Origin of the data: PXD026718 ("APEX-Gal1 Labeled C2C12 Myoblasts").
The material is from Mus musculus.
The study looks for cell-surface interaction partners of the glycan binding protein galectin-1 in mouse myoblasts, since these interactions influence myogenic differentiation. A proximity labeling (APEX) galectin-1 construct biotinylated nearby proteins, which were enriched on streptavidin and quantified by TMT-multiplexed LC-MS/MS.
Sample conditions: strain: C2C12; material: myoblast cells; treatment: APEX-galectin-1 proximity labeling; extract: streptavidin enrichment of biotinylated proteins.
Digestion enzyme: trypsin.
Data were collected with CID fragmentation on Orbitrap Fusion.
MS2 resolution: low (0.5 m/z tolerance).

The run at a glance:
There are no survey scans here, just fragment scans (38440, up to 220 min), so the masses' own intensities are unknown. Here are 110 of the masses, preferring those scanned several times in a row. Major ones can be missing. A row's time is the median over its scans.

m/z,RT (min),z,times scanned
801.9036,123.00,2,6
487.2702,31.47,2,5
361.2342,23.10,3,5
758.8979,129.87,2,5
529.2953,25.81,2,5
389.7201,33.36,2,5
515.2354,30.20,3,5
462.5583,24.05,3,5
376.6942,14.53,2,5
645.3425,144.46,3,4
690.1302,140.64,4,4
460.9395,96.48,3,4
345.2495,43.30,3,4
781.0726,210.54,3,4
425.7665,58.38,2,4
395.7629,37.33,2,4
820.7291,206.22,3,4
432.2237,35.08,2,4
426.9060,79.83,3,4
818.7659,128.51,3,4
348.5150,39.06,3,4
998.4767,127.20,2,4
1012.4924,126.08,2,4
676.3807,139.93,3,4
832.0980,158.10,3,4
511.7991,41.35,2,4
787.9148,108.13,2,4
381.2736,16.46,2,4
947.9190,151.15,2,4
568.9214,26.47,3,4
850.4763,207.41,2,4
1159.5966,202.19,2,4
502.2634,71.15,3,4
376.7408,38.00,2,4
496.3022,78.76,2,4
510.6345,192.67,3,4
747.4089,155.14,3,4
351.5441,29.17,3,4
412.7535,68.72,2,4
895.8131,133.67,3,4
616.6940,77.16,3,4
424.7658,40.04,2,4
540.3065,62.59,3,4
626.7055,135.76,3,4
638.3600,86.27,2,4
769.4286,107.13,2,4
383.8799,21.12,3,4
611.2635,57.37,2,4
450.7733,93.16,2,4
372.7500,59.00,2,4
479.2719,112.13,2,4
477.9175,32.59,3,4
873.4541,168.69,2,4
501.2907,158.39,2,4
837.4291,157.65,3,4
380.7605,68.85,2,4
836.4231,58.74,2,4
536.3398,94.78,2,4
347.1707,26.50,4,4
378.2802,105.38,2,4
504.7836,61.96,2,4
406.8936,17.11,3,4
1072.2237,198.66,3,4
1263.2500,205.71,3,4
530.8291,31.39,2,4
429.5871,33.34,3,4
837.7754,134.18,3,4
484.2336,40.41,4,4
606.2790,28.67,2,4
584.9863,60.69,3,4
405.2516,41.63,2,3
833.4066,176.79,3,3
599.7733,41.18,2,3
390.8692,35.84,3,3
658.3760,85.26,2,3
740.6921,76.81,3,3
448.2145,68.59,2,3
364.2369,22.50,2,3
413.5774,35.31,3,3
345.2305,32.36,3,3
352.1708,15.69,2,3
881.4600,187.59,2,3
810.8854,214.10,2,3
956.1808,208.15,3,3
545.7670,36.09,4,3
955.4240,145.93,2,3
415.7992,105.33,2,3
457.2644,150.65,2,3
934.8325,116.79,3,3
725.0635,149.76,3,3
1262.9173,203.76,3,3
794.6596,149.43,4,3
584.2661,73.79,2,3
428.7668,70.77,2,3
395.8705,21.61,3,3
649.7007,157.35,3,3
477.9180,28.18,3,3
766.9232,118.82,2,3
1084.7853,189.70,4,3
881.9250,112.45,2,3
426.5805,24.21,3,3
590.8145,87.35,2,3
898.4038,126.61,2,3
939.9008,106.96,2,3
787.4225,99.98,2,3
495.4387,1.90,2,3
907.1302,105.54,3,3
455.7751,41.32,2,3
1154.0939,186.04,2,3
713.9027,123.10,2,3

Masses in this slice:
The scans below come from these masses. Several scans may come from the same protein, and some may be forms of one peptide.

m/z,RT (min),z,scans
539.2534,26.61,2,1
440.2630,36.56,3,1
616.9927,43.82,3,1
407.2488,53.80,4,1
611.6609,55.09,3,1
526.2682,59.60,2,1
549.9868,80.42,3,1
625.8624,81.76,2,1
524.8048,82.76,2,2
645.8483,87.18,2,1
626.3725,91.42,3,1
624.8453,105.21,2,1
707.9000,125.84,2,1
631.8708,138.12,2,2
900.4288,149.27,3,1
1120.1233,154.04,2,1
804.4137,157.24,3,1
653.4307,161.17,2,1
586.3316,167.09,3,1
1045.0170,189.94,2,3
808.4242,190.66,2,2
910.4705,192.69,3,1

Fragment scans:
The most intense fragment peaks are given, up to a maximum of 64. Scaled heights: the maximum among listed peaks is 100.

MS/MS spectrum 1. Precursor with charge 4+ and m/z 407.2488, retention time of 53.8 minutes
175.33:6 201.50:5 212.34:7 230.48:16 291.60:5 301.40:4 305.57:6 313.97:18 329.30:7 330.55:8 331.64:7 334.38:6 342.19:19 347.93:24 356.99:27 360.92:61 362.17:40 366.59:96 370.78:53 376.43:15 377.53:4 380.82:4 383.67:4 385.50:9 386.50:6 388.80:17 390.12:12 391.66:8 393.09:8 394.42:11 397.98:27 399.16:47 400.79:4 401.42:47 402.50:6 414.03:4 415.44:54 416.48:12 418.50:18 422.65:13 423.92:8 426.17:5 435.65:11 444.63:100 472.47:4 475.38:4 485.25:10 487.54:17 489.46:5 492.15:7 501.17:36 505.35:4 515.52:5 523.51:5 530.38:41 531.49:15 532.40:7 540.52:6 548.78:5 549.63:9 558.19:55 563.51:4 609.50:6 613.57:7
What it could be:
1) K[+229.1629]GPNIK[+229.1629]EPER, probability 80%
Protein: Cd155 (Pvr, Q91WP1), if the peptide is right
Peak annotations: 175.33 (y1), 313.97 (b4++), 401.42 (y3), 402.50 (y3 isotope), 415.44 (b2), 416.48 (b2 isotope), 423.92 (y9+++), 444.63 (y5++), 501.17 (y6++), 530.38 (y4), 531.49 (y4 isotope), 558.19 (y7++)

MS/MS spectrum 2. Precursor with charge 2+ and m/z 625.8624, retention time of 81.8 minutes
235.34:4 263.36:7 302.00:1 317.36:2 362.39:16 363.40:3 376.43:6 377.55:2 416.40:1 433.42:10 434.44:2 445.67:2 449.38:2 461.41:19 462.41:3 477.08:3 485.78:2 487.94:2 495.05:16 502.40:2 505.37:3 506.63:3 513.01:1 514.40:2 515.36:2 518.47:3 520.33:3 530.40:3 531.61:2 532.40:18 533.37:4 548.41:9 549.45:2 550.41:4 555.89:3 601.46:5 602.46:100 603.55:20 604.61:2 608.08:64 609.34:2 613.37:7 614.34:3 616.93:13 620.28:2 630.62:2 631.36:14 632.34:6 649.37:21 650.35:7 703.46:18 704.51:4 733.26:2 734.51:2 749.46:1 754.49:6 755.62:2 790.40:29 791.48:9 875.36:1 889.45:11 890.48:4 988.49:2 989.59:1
What it could be:
1) YVVVSTPEK[+229.1629], probability 99%
Protein: Basigin (Bsg, P18572)
Peak annotations: 235.34 (a2), 263.36 (b2), 362.39 (b3), 363.40 (b3 isotope), 376.43 (y1), 377.55 (y1 isotope), 433.42 (a4), 461.41 (b4), 462.41 (b4 isotope), 495.05 (y7++), 505.37 (y2), 530.40 (b5-H2O), 548.41 (b5), 549.45 (b5 isotope), 602.46 (y3), 603.55 (y3 isotope), 616.93 (parent-H2O++), 631.36 (b6-H2O), 632.34 (b6-H2O isotope), 649.37 (b6), 650.35 (b6 isotope), 703.46 (y4), 704.51 (y4 isotope), 790.40 (y5), 791.48 (y5 isotope), 889.45 (y6), 890.48 (y6 isotope)

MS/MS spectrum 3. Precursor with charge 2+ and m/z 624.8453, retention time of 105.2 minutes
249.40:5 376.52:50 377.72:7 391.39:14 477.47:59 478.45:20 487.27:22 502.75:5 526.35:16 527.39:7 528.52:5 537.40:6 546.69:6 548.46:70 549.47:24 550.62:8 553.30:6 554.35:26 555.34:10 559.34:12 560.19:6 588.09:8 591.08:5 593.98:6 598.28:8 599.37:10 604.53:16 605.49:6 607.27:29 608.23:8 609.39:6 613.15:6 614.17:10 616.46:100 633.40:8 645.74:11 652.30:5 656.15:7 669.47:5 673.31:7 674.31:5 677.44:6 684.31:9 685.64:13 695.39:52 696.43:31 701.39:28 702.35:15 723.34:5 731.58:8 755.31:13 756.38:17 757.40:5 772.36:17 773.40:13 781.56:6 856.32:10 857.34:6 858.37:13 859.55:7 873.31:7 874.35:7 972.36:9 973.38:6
What it could be:
1) YLNYFATK[+229.1629], probability 99%
Protein: Netrin receptor UNC5B (Unc5b, Q8K1S3) (or a close relative)
Peak annotations: 376.52 (y1), 377.72 (y1 isotope), 391.39 (b3), 477.47 (y2), 478.45 (y2 isotope), 526.35 (a4), 537.40 (b4-NH3), 548.46 (y3), 549.47 (y3 isotope), 554.35 (b4), 555.34 (b4 isotope), 677.44 (y4-H2O), 684.31 (b5-NH3), 695.39 (y4), 701.39 (b5), 702.35 (b5 isotope), 755.31 (b6-NH3), 772.36 (b6), 856.32 (b7-NH3), 857.34 (b7-NH3 isotope), 858.37 (y5), 859.55 (y5 isotope), 873.31 (b7)

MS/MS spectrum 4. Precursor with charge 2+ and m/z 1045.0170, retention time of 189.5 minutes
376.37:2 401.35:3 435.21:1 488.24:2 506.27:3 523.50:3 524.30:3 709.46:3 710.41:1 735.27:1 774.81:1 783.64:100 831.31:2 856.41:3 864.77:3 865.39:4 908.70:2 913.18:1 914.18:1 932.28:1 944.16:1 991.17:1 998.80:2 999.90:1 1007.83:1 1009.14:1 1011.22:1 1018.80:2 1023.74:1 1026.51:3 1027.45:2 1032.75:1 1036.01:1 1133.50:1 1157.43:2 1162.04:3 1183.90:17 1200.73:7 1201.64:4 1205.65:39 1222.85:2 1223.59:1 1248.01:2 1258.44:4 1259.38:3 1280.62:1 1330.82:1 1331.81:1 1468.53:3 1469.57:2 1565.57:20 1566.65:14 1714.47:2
What it could be:
1) SDASYPPITDWFWFK[+229.1629], probability 99%
Protein: Basigin (Bsg, P18572)
Peak annotations: 523.50 (y2), 524.30 (b5), 709.46 (y3), 710.41 (y3 isotope), 783.64 (y10++), 856.41 (y4), 865.39 (y11++), 908.70 (y12++), 1258.44 (y7), 1259.38 (y7 isotope), 1468.53 (y9), 1469.57 (y9 isotope), 1565.57 (y10)

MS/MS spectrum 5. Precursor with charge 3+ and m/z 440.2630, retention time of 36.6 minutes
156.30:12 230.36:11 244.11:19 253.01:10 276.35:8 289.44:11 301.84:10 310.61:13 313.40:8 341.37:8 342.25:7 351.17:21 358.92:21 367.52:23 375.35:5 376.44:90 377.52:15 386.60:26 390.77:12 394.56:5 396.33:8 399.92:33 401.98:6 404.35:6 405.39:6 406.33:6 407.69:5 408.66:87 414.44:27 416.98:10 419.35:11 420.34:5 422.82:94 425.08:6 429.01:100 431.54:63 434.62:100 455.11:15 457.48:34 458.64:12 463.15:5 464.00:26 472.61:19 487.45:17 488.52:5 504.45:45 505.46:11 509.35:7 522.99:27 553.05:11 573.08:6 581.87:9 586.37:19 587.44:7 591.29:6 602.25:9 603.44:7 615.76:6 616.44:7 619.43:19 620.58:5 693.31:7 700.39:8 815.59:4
What it could be:
1) VK[+229.1629]ENDQK[+229.1629], probability 85%
Protein: Large ribosomal subunit protein eL21 (Rpl21, O09167)
Peak annotations: 253.01 (y2++), 367.52 (y4++), 376.44 (y1), 377.52 (y1 isotope), 408.66 (b5++), 422.82 (y5-H2O++), 431.54 (y5++), 434.62 (parent-H2O+++), 457.48 (b2), 458.64 (b2 isotope), 472.61 (b6++), 487.45 (y2-NH3), 488.52 (y2-NH3 isotope), 504.45 (y2), 505.46 (y2 isotope), 586.37 (b3), 587.44 (b3 isotope), 619.43 (y3), 620.58 (y3 isotope), 700.39 (b4), 815.59 (b5)

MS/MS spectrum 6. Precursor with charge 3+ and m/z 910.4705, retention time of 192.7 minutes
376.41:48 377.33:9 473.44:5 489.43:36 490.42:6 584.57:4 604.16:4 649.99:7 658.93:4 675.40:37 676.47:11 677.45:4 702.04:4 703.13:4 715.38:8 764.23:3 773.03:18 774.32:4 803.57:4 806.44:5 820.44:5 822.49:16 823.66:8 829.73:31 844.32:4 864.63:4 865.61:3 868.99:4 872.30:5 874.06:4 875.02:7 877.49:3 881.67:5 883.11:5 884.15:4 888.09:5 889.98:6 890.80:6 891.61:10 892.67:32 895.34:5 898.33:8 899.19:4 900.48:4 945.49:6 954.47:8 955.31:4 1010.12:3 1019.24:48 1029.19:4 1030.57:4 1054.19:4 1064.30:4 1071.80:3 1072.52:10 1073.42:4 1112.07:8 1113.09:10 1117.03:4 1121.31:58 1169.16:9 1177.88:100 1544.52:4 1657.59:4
What it could be:
1) ATGATQQDANASSLLDIYSFWLK[+229.1629], probability 90%
Protein: a variant or close relative of Nucleolar and coiled-body phosphoprotein 1 (Nolc1, E9Q5C9)
Peak annotations: 376.41 (y1), 377.33 (y1 isotope), 489.43 (y2), 490.42 (y2 isotope), 658.93 (b14++), 675.40 (y3), 676.47 (y3 isotope), 715.38 (b15++), 773.03 (b16++), 820.44 (b17-H2O++), 822.49 (y4), 823.66 (y4 isotope), 829.73 (b17++), 844.32 (b9), 891.61 (y5-H2O), 945.49 (b19-H2O++), 954.47 (b19++), 1019.24 (b20-H2O++), 1072.52 (y6), 1073.42 (y6 isotope), 1112.07 (b21-H2O++), 1121.31 (b21++), 1177.88 (b22++), 1544.52 (b16), 1657.59 (b17)

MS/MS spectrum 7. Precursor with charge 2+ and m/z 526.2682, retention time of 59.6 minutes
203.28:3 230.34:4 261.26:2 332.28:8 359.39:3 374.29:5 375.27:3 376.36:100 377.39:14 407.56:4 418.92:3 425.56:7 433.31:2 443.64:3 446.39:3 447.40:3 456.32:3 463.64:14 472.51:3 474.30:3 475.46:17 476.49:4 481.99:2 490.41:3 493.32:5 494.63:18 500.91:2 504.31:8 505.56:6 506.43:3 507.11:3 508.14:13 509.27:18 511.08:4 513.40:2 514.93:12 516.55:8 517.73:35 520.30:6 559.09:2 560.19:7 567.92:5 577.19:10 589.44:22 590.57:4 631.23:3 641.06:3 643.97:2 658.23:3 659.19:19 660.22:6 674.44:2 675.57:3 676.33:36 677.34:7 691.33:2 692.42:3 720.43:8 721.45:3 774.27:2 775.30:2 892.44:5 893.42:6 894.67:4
What it could be:
1) SDEMNVK[+229.1629], probability 95%
Protein: Myosin light polypeptide 6 (Myl6, Q60605)
Peak annotations: 203.28 (b2), 332.28 (b3), 359.39 (y1-NH3), 376.36 (y1), 377.39 (y1 isotope), 475.46 (y2), 476.49 (y2 isotope), 517.73 (parent-H2O++), 560.19 (b5-NH3), 577.19 (b5), 589.44 (y3), 590.57 (y3 isotope), 658.23 (b6-H2O), 659.19 (b6-NH3), 660.22 (b6-NH3 isotope), 676.33 (b6), 677.34 (b6 isotope), 720.43 (y4), 721.45 (y4 isotope)

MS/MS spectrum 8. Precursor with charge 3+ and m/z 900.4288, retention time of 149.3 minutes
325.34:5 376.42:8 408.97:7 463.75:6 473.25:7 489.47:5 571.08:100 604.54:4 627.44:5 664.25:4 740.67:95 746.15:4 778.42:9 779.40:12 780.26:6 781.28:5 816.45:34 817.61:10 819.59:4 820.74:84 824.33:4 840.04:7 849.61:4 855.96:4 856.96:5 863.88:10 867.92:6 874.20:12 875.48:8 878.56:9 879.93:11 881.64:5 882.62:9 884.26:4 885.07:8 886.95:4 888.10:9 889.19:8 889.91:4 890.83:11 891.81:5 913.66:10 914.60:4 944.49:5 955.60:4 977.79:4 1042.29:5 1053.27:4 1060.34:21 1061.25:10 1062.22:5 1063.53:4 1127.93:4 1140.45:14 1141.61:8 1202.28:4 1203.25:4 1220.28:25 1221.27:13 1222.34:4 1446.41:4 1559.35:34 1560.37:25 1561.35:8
What it could be:
1) LDSEEGDGAWC[+57.0215]PEIPVQPDDLK[+229.1629], probability 99%
Protein: Discoidin domain-containing receptor 2 (Ddr2, Q62371)
Peak annotations: 376.42 (y1), 571.08 (y8++), 627.44 (y9++), 740.67 (y11++), 746.15 (b7), 816.45 (y5), 817.61 (y5 isotope), 820.74 (y12++), 874.20 (b9), 878.56 (b16++), 913.66 (y13++), 944.49 (y6), 1042.29 (b10-H2O), 1060.34 (b10), 1061.25 (b10 isotope), 1063.53 (y17++), 1127.93 (y18++), 1140.45 (y8), 1141.61 (y8 isotope), 1202.28 (b11-H2O), 1203.25 (b11-H2O isotope), 1220.28 (b11), 1221.27 (b11 isotope), 1446.41 (b13), 1559.35 (b14), 1560.37 (b14 isotope)

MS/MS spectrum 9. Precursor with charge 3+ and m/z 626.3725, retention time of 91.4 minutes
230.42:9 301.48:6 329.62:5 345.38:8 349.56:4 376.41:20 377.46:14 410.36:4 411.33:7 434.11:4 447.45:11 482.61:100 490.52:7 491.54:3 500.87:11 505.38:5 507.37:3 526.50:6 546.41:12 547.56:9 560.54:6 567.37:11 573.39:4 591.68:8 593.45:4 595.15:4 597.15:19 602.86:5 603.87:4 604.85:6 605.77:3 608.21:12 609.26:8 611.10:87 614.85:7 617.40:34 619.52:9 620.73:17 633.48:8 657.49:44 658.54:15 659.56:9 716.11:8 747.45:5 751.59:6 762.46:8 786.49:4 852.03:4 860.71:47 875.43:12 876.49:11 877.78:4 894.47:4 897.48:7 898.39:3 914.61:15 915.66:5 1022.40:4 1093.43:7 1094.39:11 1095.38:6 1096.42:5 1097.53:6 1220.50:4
What it could be:
1) [+229.1629]-K[+229.1629]NFDQEPLAK[+229.1629], probability 95%
Protein: Netrin receptor UNC5B (Unc5b, Q8K1S3)
Peak annotations: 376.41 (y1), 447.45 (y2), 482.61 (b4++), 546.41 (b5++), 560.54 (y3), 611.10 (b6++), 620.73 (parent-H2O+++), 657.49 (y4), 658.54 (y4 isotope), 716.11 (b8++), 751.59 (b9++), 786.49 (y5), 914.61 (y6), 915.66 (y6 isotope)

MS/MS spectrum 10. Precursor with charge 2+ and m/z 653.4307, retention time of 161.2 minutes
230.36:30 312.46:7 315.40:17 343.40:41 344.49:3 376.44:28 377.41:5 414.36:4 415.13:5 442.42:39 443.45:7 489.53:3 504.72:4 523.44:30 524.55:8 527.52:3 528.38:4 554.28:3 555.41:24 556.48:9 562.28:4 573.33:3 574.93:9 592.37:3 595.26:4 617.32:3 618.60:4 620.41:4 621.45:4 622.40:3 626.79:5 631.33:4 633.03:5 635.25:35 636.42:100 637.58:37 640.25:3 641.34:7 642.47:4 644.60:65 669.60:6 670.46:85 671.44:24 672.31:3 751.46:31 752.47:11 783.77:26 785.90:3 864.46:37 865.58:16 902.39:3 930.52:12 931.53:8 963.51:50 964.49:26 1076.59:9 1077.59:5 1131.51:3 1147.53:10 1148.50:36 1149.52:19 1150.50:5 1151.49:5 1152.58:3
What it could be:
1) [+229.1629]-IVLDFLK[+229.1629], probability 95%
Protein: Prolactin-7C1 (Prl7c1, Q9CRB5)
Peak annotations: 315.40 (a1), 343.40 (b1), 376.44 (y1 or y4++), 414.36 (a2), 442.42 (b2), 443.45 (b2 isotope), 489.53 (y2), 527.52 (a3), 555.41 (b3), 556.48 (b3 isotope), 636.42 (y3), 637.58 (y3 isotope), 644.60 (parent-H2O++), 670.46 (b4), 671.44 (b4 isotope), 751.46 (y4), 752.47 (y4 isotope), 864.46 (y5), 865.58 (y5 isotope), 930.52 (b6), 931.53 (b6 isotope), 963.51 (y6), 964.49 (y6 isotope)

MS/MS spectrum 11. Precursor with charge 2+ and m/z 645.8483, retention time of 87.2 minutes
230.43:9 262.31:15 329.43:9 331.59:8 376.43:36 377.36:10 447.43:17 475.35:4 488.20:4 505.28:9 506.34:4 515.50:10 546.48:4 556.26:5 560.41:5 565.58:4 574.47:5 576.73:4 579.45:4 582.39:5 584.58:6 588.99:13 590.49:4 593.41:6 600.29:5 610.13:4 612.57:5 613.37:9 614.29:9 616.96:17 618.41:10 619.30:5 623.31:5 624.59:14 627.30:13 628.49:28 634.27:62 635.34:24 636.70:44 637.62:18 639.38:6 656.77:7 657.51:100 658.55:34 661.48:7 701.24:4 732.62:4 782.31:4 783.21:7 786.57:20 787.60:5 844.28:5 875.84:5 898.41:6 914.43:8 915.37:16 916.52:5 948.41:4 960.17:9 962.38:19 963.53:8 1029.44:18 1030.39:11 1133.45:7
Relative to scan 9, this peptide measures about 586.41 Da lighter. The peaks in common include that scan's y1, y2, y3, y4 and y5.
What it could be:
1) NFDQEPLAK[+229.1629], probability 99%
Protein: Netrin receptor UNC5B (Unc5b, Q8K1S3)
Peak annotations: 262.31 (b2), 329.43 (y4++), 376.43 (y1), 447.43 (y2), 488.20 (b4-NH3), 505.28 (b4), 515.50 (y7++), 560.41 (y3), 588.99 (y8++), 634.27 (b5), 635.34 (b5 isotope), 636.70 (parent-H2O++), 657.51 (y4), 658.55 (y4 isotope), 786.57 (y5), 787.60 (y5 isotope), 844.28 (b7), 898.41 (b8-NH3), 915.37 (b8), 916.52 (b8 isotope), 1029.44 (y7), 1030.39 (y7 isotope)

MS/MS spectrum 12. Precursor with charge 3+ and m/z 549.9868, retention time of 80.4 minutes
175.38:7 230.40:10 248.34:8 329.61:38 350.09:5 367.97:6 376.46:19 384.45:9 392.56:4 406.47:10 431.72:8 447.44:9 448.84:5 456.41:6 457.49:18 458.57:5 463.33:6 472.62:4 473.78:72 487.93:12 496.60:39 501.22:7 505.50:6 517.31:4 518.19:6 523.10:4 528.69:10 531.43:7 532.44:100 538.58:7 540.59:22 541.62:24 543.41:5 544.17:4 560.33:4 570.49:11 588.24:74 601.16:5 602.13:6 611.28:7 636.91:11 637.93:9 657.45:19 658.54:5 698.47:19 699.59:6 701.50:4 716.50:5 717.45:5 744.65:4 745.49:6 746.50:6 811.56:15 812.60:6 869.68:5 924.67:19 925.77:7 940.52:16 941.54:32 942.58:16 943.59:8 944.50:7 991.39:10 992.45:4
What it could be:
1) [+229.1629]-KNFDQEPLAK[+229.1629], probability 50%
2) K[+229.1629]NFDQEPLAK[+229.1629], probability 35%
Localization is not certain.
Protein: Netrin receptor UNC5B (Unc5b, Q8K1S3)
Peak annotations, assuming the first: 329.61 (y4++), 376.46 (y1), 431.72 (b5++), 447.44 (y2), 496.60 (b6++), 543.41 (y3-NH3), 560.33 (y3), 636.91 (b9++ or y9-H2O++), 657.45 (y4), 658.54 (y4 isotope), 716.50 (b4-H2O), 991.39 (b6), 992.45 (b6 isotope)

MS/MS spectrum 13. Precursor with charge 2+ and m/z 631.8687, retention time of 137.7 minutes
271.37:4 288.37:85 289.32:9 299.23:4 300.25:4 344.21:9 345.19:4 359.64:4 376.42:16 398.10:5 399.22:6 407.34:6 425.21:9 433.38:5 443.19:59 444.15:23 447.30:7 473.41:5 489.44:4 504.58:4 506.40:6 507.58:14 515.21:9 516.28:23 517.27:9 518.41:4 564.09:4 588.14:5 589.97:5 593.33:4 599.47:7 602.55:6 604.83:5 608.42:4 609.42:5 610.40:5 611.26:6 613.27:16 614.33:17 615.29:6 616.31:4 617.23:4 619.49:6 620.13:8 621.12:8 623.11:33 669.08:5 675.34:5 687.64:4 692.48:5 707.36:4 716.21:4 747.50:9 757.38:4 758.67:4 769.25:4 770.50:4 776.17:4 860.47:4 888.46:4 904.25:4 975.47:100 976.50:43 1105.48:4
What it could be:
1) [+229.1629]-EFLQIDLR, probability 90%
Protein: Discoidin domain-containing receptor 2 (Ddr2, Q62371)
Peak annotations: 288.37 (y2), 506.40 (b2), 516.28 (y4), 517.27 (y4 isotope), 619.49 (b3), 623.11 (parent-H2O++), 747.50 (b4), 757.38 (y6), 860.47 (b5), 975.47 (b6), 976.50 (b6 isotope)

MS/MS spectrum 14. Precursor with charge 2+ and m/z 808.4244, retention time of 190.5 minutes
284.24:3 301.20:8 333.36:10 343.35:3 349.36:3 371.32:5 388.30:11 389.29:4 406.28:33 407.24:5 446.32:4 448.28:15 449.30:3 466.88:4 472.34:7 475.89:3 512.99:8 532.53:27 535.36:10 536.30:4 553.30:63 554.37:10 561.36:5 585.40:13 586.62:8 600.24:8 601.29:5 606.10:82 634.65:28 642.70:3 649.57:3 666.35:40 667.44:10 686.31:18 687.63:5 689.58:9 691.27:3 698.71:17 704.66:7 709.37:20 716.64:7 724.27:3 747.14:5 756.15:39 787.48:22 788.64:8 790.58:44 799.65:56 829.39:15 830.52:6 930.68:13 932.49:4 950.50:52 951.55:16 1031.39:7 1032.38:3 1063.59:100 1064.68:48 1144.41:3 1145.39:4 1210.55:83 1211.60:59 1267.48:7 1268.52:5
What it could be:
1) [+229.1629]-LELTTYLFGQDS, probability 99%
Protein: Sigma non-opioid intracellular receptor 1 (Sigmar1, O55242)
Peak annotations: 343.35 (b1), 349.36 (y3), 388.30 (y4-H2O), 406.28 (y4), 407.24 (y4 isotope), 472.34 (b2), 535.36 (y5-H2O), 553.30 (y5), 554.37 (y5 isotope), 585.40 (b3), 666.35 (y6), 667.44 (y6 isotope), 686.31 (b4), 787.48 (b5), 788.64 (b5 isotope), 799.65 (parent-H2O++), 829.39 (y7), 830.52 (y7 isotope), 930.68 (y8), 932.49 (b6-H2O), 950.50 (b6), 951.55 (b6 isotope), 1031.39 (y9), 1032.38 (y9 isotope), 1063.59 (b7), 1064.68 (b7 isotope), 1210.55 (b8), 1211.60 (b8 isotope)

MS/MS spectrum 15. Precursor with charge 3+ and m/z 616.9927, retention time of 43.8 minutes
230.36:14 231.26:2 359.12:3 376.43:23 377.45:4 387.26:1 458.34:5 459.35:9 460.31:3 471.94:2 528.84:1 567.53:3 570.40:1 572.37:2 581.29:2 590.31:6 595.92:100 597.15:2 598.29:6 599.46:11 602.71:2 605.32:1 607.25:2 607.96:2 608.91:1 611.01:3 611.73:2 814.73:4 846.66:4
What it could be:
1) [+229.1629]-EK[+229.1629]PENM[+15.9949]QQNTR, probability 90%
Protein: Cd155 (Pvr, Q91WP1)
Peak annotations: 359.12 (b1), 471.94 (b4++), 567.53 (y9++), 611.01 (parent-H2O+++)

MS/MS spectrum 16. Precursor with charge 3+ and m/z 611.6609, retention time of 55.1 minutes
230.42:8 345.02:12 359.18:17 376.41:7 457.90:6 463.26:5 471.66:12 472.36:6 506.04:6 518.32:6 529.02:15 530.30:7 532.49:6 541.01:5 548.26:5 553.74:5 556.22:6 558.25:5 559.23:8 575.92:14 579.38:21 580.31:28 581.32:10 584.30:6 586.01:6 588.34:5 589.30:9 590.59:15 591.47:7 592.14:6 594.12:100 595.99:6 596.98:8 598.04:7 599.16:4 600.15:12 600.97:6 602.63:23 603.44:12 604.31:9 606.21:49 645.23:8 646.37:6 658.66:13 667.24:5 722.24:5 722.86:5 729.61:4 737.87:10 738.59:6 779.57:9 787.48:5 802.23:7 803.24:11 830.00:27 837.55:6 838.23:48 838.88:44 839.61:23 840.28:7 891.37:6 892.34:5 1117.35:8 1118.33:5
Relative to scan 15, this peptide measures about 16.00 Da lighter. Recurring here: scan 15's b1 and b4++. Moved by the same mass, divided by the ion's charge: that scan's y9++ to 559.23.
What it could be:
1) [+229.1629]-EK[+229.1629]PENMQQNTR, probability 99%
Protein: Cd155 (Pvr, Q91WP1)
Peak annotations: 359.18 (b1), 471.66 (b4++), 518.32 (y4), 529.02 (b5++), 559.23 (y9++), 594.12 (b6++), 658.66 (b7++), 737.87 (y10++), 779.57 (b9++), 830.00 (b10++), 891.37 (y7)

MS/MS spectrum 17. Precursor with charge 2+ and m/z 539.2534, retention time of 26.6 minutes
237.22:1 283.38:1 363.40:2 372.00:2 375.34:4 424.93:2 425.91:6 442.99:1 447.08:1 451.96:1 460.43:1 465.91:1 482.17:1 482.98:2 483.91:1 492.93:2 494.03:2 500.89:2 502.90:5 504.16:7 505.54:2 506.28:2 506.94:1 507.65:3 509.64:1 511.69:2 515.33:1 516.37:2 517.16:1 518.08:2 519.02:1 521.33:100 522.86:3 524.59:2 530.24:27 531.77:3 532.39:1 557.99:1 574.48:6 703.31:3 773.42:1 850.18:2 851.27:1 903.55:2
What it could be:
1) LNM[+15.9949]EPNSTR, probability 99%
Protein: Cd155 (Pvr, Q91WP1)
Peak annotations: 375.34 (b3), 425.91 (y7++), 504.16 (b4), 530.24 (parent-H2O++), 574.48 (y5), 703.31 (y6)

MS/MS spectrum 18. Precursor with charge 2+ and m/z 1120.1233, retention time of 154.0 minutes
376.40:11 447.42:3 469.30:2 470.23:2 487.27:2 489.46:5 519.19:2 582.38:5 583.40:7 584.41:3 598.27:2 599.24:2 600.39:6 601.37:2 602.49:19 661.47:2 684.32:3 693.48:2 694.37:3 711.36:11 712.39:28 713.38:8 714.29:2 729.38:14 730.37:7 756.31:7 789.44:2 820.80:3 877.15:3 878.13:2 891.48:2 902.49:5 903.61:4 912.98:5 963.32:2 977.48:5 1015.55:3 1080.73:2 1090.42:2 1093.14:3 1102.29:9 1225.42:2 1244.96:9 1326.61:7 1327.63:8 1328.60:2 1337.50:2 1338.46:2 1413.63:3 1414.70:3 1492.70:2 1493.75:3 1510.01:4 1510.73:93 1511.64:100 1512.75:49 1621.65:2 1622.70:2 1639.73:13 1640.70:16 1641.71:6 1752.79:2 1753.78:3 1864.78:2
What it could be:
1) NTAEALEPSPTLILQDVAK[+229.1629], probability 99%
Protein: Cd155 (Pvr, Q91WP1)
Peak annotations: 376.40 (y1), 447.42 (y2), 582.38 (b6-H2O), 600.39 (b6), 601.37 (b6 isotope), 661.47 (y4), 711.36 (b7-H2O), 712.39 (b7-NH3), 713.38 (b7-NH3 isotope), 729.38 (b7), 730.37 (b7 isotope), 789.44 (y5), 877.15 (y14++), 902.49 (y6), 1015.55 (y7), 1326.61 (y10), 1337.50 (b13), 1338.46 (b13 isotope), 1413.63 (y11), 1414.70 (y11 isotope), 1492.70 (y12-H2O), 1493.75 (y12-NH3), 1510.73 (y12), 1511.64 (y12 isotope), 1639.73 (y13), 1640.70 (y13 isotope), 1752.79 (y14)

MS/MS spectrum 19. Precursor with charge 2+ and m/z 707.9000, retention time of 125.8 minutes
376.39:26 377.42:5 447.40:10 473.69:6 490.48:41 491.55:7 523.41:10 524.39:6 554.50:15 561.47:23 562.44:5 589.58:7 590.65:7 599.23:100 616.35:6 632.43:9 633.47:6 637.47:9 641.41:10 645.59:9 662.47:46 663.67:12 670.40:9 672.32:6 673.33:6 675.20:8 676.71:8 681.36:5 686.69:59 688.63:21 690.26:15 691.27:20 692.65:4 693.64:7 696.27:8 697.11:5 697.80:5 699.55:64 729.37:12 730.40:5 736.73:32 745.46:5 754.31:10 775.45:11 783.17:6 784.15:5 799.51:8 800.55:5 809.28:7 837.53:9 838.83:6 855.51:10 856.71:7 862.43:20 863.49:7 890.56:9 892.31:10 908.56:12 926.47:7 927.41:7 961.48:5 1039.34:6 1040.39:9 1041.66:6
What it could be:
1) AFPATQIYFK[+229.1629], probability 99%
Protein: Netrin receptor UNC5B (Unc5b, Q8K1S3)
Peak annotations: 376.39 (y1), 377.42 (y1 isotope), 523.41 (y2), 599.23 (y8++), 616.35 (b6), 686.69 (y3), 729.37 (b7), 730.40 (b7 isotope), 799.51 (y4)

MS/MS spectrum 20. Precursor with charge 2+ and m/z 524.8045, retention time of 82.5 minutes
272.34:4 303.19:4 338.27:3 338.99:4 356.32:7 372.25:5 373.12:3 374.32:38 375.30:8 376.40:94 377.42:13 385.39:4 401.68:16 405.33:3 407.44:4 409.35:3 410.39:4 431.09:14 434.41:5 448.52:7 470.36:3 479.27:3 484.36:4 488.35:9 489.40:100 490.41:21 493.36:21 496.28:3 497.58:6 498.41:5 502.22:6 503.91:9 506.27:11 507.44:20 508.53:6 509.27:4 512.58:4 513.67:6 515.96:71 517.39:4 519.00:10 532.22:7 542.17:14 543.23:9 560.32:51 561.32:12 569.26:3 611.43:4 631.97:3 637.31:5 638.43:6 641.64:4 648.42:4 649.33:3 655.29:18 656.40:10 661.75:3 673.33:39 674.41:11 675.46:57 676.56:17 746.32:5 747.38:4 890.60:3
What it could be:
1) STNAWLK[+229.1629], probability 98%
Protein: Cd155 (Pvr, Q91WP1)
Peak annotations: 303.19 (b3), 376.40 (y1), 377.42 (y1 isotope), 431.09 (y5++), 489.40 (y2), 490.41 (y2 isotope), 515.96 (parent-H2O++), 560.32 (b5), 561.32 (b5 isotope), 655.29 (b6-H2O), 673.33 (b6), 674.41 (b6 isotope), 675.46 (y3), 676.56 (y3 isotope)

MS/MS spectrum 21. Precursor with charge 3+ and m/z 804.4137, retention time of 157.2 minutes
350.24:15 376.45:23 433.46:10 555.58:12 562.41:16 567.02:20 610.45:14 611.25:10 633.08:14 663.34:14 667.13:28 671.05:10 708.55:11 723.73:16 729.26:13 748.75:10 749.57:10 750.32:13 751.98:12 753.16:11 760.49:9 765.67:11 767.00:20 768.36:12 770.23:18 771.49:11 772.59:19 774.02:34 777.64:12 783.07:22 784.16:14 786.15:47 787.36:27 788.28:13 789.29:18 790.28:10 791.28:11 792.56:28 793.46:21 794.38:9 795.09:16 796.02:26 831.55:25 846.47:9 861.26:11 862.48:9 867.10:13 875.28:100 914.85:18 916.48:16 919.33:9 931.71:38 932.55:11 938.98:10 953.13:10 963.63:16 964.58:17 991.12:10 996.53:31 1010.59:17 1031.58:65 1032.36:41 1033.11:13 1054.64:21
What it could be:
1) YWAEISDTIISGTFHQWK[+229.1629], probability 99%
Protein: Sigma non-opioid intracellular receptor 1 (Sigmar1, O55242)
Peak annotations: 350.24 (b2), 376.45 (y1), 562.41 (y2), 663.34 (b5), 667.13 (y9++), 723.73 (y10++), 750.32 (b6), 774.02 (y11++), 831.55 (y12++), 875.28 (y13++), 931.71 (y14++), 1031.58 (y16++)

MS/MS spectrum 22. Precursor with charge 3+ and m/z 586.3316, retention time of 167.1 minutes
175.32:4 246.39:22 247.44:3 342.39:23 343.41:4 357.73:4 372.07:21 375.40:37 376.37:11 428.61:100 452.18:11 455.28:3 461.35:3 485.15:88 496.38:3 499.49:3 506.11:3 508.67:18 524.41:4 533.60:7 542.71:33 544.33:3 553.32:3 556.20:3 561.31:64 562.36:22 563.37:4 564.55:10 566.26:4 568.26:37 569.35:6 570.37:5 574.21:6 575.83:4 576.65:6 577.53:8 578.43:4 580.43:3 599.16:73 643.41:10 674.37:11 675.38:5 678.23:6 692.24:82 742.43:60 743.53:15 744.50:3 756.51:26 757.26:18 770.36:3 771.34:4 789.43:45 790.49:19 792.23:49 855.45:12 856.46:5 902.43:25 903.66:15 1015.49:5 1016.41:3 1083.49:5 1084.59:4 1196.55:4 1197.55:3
What it could be:
1) [+229.1629]-ASPTGVILDLWEAR, probability 99%
Protein: Netrin receptor UNC5B (Unc5b, Q8K1S3)
Peak annotations: 175.32 (y1), 246.39 (y2), 372.07 (b6++), 375.40 (y3), 376.37 (y3 isotope), 428.61 (b7++), 452.18 (y7++), 485.15 (b8++ or b3), 508.67 (y8++), 542.71 (b9++), 544.33 (y4-NH3), 561.31 (y4), 562.36 (y4 isotope), 568.26 (b4-H2O), 569.35 (b4-H2O isotope), 577.53 (y10-H2O++), 599.16 (b10++), 643.41 (b5), 674.37 (y5), 675.38 (y5 isotope), 692.24 (b11++), 742.43 (b6), 743.53 (b6 isotope), 756.51 (b12++), 771.34 (y6-H2O), 789.43 (y6), 790.49 (y6 isotope), 792.23 (b13++), 855.45 (b7), 856.46 (b7 isotope), 902.43 (y7), 1015.49 (y8), 1016.41 (y8 isotope), 1083.49 (b9), 1084.59 (b9 isotope), 1196.55 (b10), 1197.55 (b10 isotope)

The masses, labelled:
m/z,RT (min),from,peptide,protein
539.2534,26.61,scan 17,LNM[+15.9949]EPNSTR,Pvr
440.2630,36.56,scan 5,VK[+229.1629]ENDQK[+229.1629],Rpl21
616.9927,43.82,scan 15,[+229.1629]-EK[+229.1629]PENM[+15.9949]QQNTR,Pvr
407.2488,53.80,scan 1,K[+229.1629]GPNIK[+229.1629]EPER (uncertain),"Pvr, if the peptide is right"
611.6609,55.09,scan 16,[+229.1629]-EK[+229.1629]PENMQQNTR,Pvr
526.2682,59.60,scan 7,SDEMNVK[+229.1629],Myl6
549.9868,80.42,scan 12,[+229.1629]-KNFDQEPLAK[+229.1629] (site uncertain),Unc5b
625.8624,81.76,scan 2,YVVVSTPEK[+229.1629],Bsg
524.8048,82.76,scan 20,STNAWLK[+229.1629],Pvr
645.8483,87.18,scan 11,NFDQEPLAK[+229.1629],Unc5b
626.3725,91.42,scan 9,[+229.1629]-K[+229.1629]NFDQEPLAK[+229.1629],Unc5b
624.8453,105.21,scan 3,YLNYFATK[+229.1629],Unc5b (or a close relative)
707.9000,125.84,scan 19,AFPATQIYFK[+229.1629],Unc5b
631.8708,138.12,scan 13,[+229.1629]-EFLQIDLR,Ddr2
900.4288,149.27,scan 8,LDSEEGDGAWC[+57.0215]PEIPVQPDDLK[+229.1629],Ddr2
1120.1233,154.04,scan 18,NTAEALEPSPTLILQDVAK[+229.1629],Pvr
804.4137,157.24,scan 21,YWAEISDTIISGTFHQWK[+229.1629],Sigmar1
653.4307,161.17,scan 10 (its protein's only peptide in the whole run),[+229.1629]-IVLDFLK[+229.1629],Prl7c1 (rests on one peptide)
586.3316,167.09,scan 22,[+229.1629]-ASPTGVILDLWEAR,Unc5b
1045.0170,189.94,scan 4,SDASYPPITDWFWFK[+229.1629],Bsg
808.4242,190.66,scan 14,[+229.1629]-LELTTYLFGQDS,Sigmar1
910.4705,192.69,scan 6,ATGATQQDANASSLLDIYSFWLK[+229.1629],a variant or close relative of Nolc1

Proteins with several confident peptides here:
- Scans 2 and 4: 2 peptides of Basigin (Bsg, P18572). These scans cover residues 244-258 and 278-286 of its 389 residues.
- Scans 3, 9, 11, 12, 19 and 22: 5 peptides of Netrin receptor UNC5B (Unc5b, Q8K1S3). These scans cover residues 71-80, 153-162 and 892-913 of its 945 residues. 1 of the peptides could also come from a close relative.
- Scans 8 and 13: 2 peptides of Discoidin domain-containing receptor 2 (Ddr2, Q62371). These scans cover residues 63-92 of its 854 residues.
- Scans 14 and 21: 2 peptides of Sigma non-opioid intracellular receptor 1 (Sigmar1, O55242). These scans cover residues 120-137 and 212-223 of its 223 residues.
- Scans 15, 16, 17, 18 and 20: 4 peptides of Cd155 (Pvr, Q91WP1). These scans cover residues 134-140, 147-165, 335-345 and 400-408 of its 408 residues. Scan 1 may belong here too.